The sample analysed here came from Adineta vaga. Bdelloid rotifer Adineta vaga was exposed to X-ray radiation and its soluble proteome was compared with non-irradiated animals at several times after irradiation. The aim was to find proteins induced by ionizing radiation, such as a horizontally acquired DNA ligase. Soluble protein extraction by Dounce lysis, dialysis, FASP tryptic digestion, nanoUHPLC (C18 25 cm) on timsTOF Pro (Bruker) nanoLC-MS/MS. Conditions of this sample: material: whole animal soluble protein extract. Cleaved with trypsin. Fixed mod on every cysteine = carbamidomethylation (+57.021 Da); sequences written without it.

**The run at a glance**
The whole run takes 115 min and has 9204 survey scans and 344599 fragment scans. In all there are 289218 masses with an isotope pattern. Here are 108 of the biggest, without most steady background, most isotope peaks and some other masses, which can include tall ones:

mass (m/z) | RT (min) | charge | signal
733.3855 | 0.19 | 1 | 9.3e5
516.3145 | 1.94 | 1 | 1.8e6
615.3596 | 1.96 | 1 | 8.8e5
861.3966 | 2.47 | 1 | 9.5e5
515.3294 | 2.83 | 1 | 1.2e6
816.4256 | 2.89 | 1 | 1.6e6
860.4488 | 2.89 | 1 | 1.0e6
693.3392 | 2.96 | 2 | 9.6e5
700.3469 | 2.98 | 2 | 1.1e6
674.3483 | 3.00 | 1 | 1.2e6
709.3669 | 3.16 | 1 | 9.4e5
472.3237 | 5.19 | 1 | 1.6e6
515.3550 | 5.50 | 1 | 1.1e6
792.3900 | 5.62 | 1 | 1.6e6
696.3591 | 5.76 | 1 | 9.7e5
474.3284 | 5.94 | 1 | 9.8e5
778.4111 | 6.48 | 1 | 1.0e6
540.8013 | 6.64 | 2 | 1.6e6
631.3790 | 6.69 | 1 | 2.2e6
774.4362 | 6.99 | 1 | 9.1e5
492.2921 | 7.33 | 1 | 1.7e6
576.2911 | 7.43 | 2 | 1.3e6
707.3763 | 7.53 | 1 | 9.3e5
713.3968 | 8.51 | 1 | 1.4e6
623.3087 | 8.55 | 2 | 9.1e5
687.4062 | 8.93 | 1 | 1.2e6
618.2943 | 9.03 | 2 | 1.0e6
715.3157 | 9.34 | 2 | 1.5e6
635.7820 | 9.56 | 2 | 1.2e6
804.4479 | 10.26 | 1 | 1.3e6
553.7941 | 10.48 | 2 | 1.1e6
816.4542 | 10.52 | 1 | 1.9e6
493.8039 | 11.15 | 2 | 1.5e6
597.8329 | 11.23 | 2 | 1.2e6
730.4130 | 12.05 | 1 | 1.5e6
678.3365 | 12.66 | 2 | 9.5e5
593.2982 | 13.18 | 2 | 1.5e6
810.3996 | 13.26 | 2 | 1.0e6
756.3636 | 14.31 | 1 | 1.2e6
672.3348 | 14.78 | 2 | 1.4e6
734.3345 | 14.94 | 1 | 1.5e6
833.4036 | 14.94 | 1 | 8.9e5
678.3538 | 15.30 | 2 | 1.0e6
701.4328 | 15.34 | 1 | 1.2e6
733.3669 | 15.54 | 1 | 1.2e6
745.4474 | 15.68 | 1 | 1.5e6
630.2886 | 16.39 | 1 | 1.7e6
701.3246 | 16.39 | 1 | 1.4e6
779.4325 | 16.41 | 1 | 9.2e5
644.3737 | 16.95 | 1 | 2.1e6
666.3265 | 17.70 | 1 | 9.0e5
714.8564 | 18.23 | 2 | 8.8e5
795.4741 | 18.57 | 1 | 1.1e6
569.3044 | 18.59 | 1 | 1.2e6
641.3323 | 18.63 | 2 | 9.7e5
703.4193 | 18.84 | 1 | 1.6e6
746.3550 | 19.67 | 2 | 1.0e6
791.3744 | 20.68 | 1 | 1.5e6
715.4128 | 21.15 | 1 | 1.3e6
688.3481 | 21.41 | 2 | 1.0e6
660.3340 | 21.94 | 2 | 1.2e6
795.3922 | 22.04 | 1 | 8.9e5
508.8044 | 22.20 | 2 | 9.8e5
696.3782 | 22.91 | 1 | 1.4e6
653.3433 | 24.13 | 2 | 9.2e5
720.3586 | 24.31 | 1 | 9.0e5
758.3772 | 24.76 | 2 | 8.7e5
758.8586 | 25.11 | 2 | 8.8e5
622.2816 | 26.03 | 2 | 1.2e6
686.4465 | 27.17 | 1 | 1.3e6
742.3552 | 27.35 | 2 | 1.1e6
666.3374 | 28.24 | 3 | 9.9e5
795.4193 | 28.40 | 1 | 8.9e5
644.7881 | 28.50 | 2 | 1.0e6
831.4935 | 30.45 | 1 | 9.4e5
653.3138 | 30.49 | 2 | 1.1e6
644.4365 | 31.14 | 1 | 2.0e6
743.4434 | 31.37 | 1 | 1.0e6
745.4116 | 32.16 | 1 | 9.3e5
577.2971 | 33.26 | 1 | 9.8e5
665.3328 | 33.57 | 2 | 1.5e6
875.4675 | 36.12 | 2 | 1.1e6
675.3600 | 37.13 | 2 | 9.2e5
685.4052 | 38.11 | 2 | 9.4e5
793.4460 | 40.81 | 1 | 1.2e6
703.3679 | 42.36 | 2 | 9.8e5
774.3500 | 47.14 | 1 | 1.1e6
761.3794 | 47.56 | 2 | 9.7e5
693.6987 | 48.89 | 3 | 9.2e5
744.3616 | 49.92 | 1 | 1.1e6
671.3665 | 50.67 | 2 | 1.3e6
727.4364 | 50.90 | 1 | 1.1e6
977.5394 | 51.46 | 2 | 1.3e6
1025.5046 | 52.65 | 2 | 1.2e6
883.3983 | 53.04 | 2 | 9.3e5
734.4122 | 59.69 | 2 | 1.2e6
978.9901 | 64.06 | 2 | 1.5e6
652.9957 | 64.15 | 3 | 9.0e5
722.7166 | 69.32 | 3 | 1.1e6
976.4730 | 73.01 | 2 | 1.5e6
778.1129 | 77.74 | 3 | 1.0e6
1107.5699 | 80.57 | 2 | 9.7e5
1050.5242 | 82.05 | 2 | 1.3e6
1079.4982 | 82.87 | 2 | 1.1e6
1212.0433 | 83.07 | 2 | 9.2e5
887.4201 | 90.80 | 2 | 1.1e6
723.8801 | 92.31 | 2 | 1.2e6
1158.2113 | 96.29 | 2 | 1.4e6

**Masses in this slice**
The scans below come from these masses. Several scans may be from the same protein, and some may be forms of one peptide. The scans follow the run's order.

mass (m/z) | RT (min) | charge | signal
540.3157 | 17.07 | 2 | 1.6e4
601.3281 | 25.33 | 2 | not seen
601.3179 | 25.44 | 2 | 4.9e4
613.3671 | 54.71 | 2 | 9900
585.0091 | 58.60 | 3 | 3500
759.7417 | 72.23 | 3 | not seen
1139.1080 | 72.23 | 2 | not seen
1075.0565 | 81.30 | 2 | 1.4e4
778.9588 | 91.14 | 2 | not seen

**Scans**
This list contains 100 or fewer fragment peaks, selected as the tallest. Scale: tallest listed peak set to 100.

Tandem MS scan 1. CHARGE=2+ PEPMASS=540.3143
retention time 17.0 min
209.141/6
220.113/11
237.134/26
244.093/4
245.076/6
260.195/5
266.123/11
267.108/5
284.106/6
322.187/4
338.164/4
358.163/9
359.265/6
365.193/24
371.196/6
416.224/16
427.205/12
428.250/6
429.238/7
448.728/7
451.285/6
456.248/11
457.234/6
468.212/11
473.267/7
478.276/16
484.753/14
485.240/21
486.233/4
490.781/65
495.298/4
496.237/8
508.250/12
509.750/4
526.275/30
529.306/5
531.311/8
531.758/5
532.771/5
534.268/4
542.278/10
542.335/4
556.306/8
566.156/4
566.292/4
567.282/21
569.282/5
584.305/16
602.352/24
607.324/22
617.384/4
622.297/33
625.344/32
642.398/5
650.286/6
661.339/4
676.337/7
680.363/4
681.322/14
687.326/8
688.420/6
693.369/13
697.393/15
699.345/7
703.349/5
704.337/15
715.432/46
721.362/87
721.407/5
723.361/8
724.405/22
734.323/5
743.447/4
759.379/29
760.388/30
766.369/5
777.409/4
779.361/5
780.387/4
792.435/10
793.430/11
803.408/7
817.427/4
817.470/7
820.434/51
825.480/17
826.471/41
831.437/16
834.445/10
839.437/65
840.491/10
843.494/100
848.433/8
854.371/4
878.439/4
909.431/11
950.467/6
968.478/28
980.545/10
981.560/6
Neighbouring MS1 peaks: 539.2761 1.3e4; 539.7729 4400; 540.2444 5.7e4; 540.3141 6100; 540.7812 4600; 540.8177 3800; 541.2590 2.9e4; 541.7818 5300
Possible sequences:
#1 VHQIENVIK (very high)
Source protein: Uncharacterized protein (EDS130_LOCUS16196, A0A814IJQ6, Adineta ricciae)
Assignments: y2 260.195, y3 359.265, y5 602.352, y6 715.432, y7 843.494, y8 980.545, y8++ 490.781, b2 237.134, b3 365.193, b4 478.276, b5 607.324, b6 721.362, b7 820.434, y7-H2O 825.480, y7-NH3 826.471, b6-H2O 703.349, b6-NH3 704.337, b7-NH3 803.408, a2 209.141, a6 693.369, a7 792.435, precursor-H2O++ 531.311, int EN 244.093, int HQ 266.123, int IENV 456.248, int HQIE 508.250

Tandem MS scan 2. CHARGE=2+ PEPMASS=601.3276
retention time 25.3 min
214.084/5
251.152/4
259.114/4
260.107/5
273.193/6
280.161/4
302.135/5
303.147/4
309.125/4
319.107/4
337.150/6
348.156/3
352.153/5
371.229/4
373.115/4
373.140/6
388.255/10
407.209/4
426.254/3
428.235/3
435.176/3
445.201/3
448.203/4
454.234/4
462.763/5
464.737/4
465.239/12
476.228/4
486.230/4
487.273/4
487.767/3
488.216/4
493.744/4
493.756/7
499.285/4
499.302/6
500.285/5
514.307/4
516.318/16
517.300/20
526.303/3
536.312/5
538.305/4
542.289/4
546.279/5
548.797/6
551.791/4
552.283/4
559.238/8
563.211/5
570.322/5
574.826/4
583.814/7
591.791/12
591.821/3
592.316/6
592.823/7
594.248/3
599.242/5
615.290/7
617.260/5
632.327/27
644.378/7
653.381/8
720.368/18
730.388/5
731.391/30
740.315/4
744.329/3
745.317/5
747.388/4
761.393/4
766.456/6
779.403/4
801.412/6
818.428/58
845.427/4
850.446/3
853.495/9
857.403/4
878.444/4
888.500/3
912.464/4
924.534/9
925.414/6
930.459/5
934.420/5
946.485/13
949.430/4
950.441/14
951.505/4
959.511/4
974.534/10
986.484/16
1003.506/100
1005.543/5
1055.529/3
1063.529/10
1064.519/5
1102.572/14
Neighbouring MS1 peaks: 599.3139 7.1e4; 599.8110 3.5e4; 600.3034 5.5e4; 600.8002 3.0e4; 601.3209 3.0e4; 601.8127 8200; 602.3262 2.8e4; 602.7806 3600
Possible sequences:
#1 VVGQSVDEQLK (very high)
Source protein: Uncharacterized protein (EDS130_LOCUS31973, A0A815FLD0, Adineta ricciae)
Assignments: y3 388.255, y4 517.300, y5 632.327, y6 731.391, y7 818.428, y8 946.485, y9 1003.506, y10 1102.572, y10++ 551.791, b6 570.322, b10 1055.529, y3-NH3 371.229, y4-H2O 499.285, y5-NH3 615.290, y7-NH3 801.412, y8-H2O++ 464.737, y8-NH3++ 465.239, y9-NH3 986.484, y9-NH3++ 493.744, b5-NH3 454.234, b9-NH3 925.414, precursor-H2O++ 592.316, int SVD 302.135, precursor-H2O++ 13C 592.823

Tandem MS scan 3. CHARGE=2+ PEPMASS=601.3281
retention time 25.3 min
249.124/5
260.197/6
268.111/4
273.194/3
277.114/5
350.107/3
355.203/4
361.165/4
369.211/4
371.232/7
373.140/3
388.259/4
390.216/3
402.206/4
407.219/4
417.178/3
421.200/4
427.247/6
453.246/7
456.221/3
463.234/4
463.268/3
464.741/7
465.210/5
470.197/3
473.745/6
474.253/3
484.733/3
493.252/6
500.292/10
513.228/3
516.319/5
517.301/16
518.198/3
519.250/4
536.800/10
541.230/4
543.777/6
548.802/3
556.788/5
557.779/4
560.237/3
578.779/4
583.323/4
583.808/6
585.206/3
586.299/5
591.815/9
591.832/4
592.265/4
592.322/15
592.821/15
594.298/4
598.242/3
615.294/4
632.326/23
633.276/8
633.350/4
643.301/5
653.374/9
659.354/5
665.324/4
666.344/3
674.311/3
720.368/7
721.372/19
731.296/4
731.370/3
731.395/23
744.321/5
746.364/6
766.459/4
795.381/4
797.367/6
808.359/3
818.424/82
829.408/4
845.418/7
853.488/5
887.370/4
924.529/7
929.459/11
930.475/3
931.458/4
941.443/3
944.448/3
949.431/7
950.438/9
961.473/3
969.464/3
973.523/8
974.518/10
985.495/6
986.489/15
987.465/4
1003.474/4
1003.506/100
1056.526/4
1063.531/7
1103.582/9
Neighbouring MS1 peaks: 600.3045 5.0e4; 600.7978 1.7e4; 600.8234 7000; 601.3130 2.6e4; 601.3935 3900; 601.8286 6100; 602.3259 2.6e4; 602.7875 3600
The same precursor as scan 2 and at about the same time. Recurring here: scan 2's y3, y4, y5, y6, y7 and y9.
Possible sequences:
#1 VVGQSVDEQLK (very high)
Source protein: Uncharacterized protein (EDS130_LOCUS31973, A0A815FLD0, Adineta ricciae)
Assignments: y2 260.197, y3 388.259, y4 517.301, y5 632.326, y6 731.395, y7 818.424, y8++ 473.745, y9 1003.506, y3-NH3 371.232, y5-NH3 615.294, y8-NH3 929.459, y8-H2O++ 464.741, y9-H2O 985.495, y9-NH3 986.489, y9-H2O++ 493.252, b5-H2O 453.246, b8-NH3 797.367, precursor-H2O++ 592.322, precursor-NH3++ 592.821

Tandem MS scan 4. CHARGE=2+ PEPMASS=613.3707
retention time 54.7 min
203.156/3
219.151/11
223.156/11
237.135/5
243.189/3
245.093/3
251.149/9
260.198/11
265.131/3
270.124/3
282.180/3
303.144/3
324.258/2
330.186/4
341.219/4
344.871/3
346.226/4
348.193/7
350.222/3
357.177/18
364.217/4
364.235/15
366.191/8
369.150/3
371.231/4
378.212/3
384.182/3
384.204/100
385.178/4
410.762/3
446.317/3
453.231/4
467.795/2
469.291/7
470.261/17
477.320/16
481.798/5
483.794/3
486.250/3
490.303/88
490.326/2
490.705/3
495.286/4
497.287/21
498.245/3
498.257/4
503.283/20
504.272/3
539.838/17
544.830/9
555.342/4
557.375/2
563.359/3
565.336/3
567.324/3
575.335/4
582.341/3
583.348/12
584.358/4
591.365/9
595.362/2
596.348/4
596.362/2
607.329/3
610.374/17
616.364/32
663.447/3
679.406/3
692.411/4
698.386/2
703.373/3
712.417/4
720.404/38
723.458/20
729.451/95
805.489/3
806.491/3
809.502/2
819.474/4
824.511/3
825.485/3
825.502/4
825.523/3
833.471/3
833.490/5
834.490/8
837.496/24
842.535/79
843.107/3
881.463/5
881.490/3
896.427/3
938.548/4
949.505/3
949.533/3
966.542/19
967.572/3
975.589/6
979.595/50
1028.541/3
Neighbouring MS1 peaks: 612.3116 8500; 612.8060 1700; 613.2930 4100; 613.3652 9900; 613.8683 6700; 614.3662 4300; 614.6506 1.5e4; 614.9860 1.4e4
Possible sequences:
#1 FVHILLNELK (very high)
Source protein: MICOS complex subunit MIC60 (EDS130_LOCUS19281, A0A816D6U7, Adineta ricciae)
Assignments: y2 260.198, y4 503.283, y5 616.364, y6 729.451, y7 842.535, y8 979.595, y8++ 490.303, y9++ 539.838, b3 384.204, b4 497.287, b5 610.374, b6 723.458, b7 837.496, b8 966.542, y3-H2O 371.231, y6-NH3 712.417, y7-NH3 825.502, b3-H2O 366.191, a2 219.151, a4 469.291, a7 809.502, a8 938.548, int HI-CO 223.156, int VH 237.135, int HI 251.149, int LLN 341.219, int VHI 350.222, int LNE 357.177, int HIL 364.235, int LLNE 470.261, int HILL 477.320

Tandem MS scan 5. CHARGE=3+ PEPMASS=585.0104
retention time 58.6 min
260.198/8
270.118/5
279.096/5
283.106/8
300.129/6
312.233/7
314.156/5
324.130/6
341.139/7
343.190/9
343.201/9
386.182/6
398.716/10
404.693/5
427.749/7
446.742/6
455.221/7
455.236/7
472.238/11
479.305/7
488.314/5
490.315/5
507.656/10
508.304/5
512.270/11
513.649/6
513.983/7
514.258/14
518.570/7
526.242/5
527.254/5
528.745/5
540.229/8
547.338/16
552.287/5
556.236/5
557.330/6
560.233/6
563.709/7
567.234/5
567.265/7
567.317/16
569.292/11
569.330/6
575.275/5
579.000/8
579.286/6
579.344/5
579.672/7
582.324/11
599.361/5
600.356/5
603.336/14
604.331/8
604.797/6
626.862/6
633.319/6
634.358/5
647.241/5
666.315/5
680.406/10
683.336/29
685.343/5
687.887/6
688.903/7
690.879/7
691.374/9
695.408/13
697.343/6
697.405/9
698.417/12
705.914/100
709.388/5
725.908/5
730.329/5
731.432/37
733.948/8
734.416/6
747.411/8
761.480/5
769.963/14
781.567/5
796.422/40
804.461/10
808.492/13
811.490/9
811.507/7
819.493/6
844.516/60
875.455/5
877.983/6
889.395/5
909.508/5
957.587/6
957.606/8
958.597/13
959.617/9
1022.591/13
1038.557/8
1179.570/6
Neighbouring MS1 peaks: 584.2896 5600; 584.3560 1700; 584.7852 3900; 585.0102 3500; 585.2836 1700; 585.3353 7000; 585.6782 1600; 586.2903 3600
Possible sequences:
#1 DVKPENILIKDDILK (very high)
Source protein: Protein kinase domain-containing protein (EDS130_LOCUS7763, A0A814A1B8, Adineta ricciae)
Assignments: y2 260.198, y4 488.314, y5 603.336, y6 731.432, y7 844.516, y8 957.606, y8++ 479.305, y12++ 705.914, y13++ 769.963, y13+++ 513.649, y14++ 819.493, b3 343.201, b5 569.292, b6 683.336, b7 796.422, b7++ 398.716, b8 909.508, b9 1022.591, b12++ 690.879, b13++ 747.411, y12-NH3++ 697.405, b6-NH3 666.315, b8-NH3++ 446.742, precursor-H2O+++ 579.000, int PENIL 567.317, y13+++ 13C 513.983, b12++ 13C 691.374

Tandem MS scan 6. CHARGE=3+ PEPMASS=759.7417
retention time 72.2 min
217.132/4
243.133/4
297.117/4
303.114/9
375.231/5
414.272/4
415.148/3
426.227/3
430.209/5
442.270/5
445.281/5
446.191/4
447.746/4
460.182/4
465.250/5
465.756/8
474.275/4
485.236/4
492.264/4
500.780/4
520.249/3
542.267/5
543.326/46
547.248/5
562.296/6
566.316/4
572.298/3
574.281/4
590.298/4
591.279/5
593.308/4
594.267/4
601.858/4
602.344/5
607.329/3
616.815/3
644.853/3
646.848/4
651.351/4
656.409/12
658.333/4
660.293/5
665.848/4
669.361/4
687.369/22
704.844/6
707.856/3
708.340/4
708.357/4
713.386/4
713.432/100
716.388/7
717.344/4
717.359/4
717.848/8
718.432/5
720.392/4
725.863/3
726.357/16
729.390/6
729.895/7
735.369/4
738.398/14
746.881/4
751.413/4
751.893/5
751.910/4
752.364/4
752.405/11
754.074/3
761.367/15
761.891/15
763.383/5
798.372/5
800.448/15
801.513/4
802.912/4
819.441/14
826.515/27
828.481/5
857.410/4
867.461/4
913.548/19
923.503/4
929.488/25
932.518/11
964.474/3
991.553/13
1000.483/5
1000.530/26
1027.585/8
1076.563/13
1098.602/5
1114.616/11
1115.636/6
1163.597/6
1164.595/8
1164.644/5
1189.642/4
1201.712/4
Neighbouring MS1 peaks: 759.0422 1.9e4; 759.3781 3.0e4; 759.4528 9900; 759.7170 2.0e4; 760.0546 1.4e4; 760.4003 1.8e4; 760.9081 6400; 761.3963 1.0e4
Possible sequences:
#1 KQTSELLEAYSNSIGLGTLPR (very high)
Source protein: MICOS complex subunit MIC60 (EDS130_LOCUS19281, A0A816D6U7, Adineta ricciae)
Assignments: y5 543.326, y6 656.409, y7 713.432, y8 826.515, y9 913.548, y10 1027.585, y11 1114.616, b5 574.281, b6 687.369, b7 800.448, b8 929.488, b8++ 465.250, b9 1000.530, b10 1163.597, b13++ 726.357, y13-H2O++ 665.848, b6-H2O 669.361, b9-NH3++ 492.264, b11-H2O++ 616.815, b13-H2O++ 717.344, b13-NH3++ 717.848, precursor-NH3+++ 754.074, int EL 243.133, int QTSE 446.191, b10 13C 1164.595

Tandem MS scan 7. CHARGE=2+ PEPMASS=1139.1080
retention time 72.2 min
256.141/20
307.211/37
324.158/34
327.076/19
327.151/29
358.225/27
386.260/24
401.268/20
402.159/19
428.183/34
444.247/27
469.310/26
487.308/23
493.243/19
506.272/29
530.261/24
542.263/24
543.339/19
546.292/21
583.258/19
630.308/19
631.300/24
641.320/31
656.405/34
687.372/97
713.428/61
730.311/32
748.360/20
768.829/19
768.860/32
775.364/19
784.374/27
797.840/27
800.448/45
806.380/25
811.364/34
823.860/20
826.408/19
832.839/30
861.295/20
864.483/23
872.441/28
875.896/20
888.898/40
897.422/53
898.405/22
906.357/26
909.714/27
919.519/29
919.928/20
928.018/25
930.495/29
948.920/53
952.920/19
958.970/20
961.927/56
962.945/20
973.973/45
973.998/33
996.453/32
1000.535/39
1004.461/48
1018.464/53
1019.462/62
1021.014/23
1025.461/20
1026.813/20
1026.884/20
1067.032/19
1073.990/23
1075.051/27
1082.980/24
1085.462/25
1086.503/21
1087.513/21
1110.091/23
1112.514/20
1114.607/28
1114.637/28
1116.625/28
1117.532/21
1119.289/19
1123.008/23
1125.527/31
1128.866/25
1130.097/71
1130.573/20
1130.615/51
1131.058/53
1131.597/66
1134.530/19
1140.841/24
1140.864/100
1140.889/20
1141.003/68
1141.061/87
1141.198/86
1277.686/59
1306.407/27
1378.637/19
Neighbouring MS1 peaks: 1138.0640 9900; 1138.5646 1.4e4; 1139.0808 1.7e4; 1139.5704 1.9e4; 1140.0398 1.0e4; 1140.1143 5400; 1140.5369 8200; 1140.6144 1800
The same neutral mass as scan 6, in a different charge state and at about the same time. Recurring here: that scan's b6, b7, b9, y6, y7 and y11.
Possible sequences:
#1 KQTSELLEAYSNSIGLGTLPR (high)
Source protein: MICOS complex subunit MIC60 (EDS130_LOCUS19281, A0A816D6U7, Adineta ricciae)
Assignments: y6 656.405, y7 713.428, y11 1114.607, y12 1277.686, y20++ 1075.051, b6 687.372, b7 800.448, b9 1000.535, precursor-H2O++ 1130.097, precursor-NH3++ 1130.615

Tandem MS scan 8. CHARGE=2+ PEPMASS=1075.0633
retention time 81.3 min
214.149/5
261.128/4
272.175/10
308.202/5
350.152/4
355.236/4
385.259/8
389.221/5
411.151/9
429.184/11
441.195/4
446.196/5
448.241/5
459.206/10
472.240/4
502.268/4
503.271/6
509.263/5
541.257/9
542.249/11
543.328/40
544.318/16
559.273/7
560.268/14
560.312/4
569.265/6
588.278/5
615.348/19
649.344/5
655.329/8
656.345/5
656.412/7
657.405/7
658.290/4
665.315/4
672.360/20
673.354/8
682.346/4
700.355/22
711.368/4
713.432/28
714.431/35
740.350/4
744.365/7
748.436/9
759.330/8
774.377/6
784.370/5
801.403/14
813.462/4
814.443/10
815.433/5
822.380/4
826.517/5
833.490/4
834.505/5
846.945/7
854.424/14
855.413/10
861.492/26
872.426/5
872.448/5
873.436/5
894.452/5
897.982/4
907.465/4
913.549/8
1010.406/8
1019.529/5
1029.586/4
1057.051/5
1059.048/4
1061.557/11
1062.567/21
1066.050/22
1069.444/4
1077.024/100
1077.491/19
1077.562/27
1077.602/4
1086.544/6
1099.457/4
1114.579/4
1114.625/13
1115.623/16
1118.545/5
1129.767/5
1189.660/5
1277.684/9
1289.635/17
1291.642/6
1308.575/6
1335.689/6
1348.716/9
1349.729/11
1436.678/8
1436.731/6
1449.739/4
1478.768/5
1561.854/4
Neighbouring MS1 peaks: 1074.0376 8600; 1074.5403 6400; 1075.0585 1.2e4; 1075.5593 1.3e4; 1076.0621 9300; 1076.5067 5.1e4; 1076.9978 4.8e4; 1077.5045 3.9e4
Against scan 7, the neutral mass is about 128.09 Da lighter. Recurring here: scan 7's y6, y7, y11 and y12. Moved by the same mass: scan 7's b6 to 559.273 (b5 here), b7 to 672.360 (b6 here), b9 to 872.426 (b8 here).
Possible sequences:
#1 QTSELLEAYSNSIGLGTLPR (very high)
Source protein: MICOS complex subunit MIC60 (EDS130_LOCUS19281, A0A816D6U7, Adineta ricciae)
Assignments: y2 272.175, y3 385.259, y5 543.328, y6 656.412, y7 713.432, y8 826.517, y9 913.549, y11 1114.625, y12 1277.684, y13 1348.716, b4 446.196, b5 559.273, b6 672.360, b7 801.403, b8 872.426, b13 1436.678, b5-H2O 541.257, b5-NH3 542.249, b6-NH3 655.329, b7-NH3 784.370, b8-H2O 854.424, b8-NH3 855.413, precursor-H2O++ 1066.050, b8 13C 873.436, y11 13C 1115.623, y13 13C 1349.729

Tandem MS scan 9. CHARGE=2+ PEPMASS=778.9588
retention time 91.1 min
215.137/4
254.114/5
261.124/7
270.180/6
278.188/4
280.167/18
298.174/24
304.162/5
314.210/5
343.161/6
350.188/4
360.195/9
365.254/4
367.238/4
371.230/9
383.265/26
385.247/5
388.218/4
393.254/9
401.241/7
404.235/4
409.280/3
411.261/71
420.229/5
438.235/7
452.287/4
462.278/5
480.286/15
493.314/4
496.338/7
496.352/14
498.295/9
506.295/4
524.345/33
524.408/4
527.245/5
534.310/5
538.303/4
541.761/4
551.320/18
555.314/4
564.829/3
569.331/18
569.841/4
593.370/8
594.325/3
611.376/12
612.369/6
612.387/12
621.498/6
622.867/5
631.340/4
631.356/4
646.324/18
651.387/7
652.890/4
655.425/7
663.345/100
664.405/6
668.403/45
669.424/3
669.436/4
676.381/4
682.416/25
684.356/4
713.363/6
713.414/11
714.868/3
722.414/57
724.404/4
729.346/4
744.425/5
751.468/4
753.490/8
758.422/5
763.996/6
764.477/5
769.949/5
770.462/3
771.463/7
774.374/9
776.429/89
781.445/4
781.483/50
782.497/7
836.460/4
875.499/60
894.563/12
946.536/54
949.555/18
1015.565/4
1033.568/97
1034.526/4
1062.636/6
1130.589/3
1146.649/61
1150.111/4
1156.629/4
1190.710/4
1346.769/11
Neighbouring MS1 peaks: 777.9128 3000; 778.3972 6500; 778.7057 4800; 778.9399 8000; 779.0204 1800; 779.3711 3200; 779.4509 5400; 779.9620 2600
Possible sequences:
#1 IPSILSAVIPYVER (very high)
Source protein: Bifunctional coenzyme A synthase (XAT740_LOCUS13250, A0A814GWV2, Adineta ricciae)
Assignments: y2 304.162, y5 663.345, y6 776.429, y7 875.499, y8 946.536, y9 1033.568, y10 1146.649, y12 1346.769, y13++ 722.414, b3 298.174, b4 411.261, b5 524.345, b6 611.376, b7 682.416, b8 781.483, b9 894.563, y5-NH3 646.324, y6-H2O 758.422, y9-H2O 1015.565, y10-H2O++ 564.829, y13-H2O++ 713.414, b3-H2O 280.167, b4-H2O 393.254, b6-H2O 593.370, b7-H2O 664.405, a3 270.180, a4 383.265, a5 496.352, a8 753.490, precursor-H2O++ 769.949, int PY 261.124, int SIL 314.210, int PYV 360.195, int LSAV 371.230, int ILSA 385.247, int SILS 401.241, int PSILS 498.295, int PSILSA 569.331

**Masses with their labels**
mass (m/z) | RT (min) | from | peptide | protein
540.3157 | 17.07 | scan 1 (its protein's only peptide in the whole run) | VHQIENVIK | Uncharacterized protein (A0A814IJQ6) (rests on one peptide)
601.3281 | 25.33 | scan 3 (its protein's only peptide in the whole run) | VVGQSVDEQLK | Uncharacterized protein (A0A815FLD0) (rests on one peptide)
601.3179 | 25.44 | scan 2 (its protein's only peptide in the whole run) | VVGQSVDEQLK | Uncharacterized protein (A0A815FLD0) (rests on one peptide)
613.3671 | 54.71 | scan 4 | FVHILLNELK | MICOS complex subunit MIC60 (A0A816D6U7)
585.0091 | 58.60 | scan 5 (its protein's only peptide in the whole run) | DVKPENILIKDDILK | Protein kinase domain-containing protein (A0A814A1B8) (rests on one peptide)
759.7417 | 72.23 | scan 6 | KQTSELLEAYSNSIGLGTLPR | MICOS complex subunit MIC60 (A0A816D6U7)
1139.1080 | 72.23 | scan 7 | KQTSELLEAYSNSIGLGTLPR | MICOS complex subunit MIC60 (A0A816D6U7)
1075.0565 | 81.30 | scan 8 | QTSELLEAYSNSIGLGTLPR | MICOS complex subunit MIC60 (A0A816D6U7)
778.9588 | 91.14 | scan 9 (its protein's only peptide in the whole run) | IPSILSAVIPYVER | Bifunctional coenzyme A synthase (A0A814GWV2) (rests on one peptide)

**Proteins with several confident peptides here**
- Scans 4, 6, 7 and 8: 3 peptides of MICOS complex subunit MIC60 (EDS130_LOCUS19281, A0A816D6U7, Adineta ricciae). These scans cover residues 676-685 and 803-823 of its 825 residues.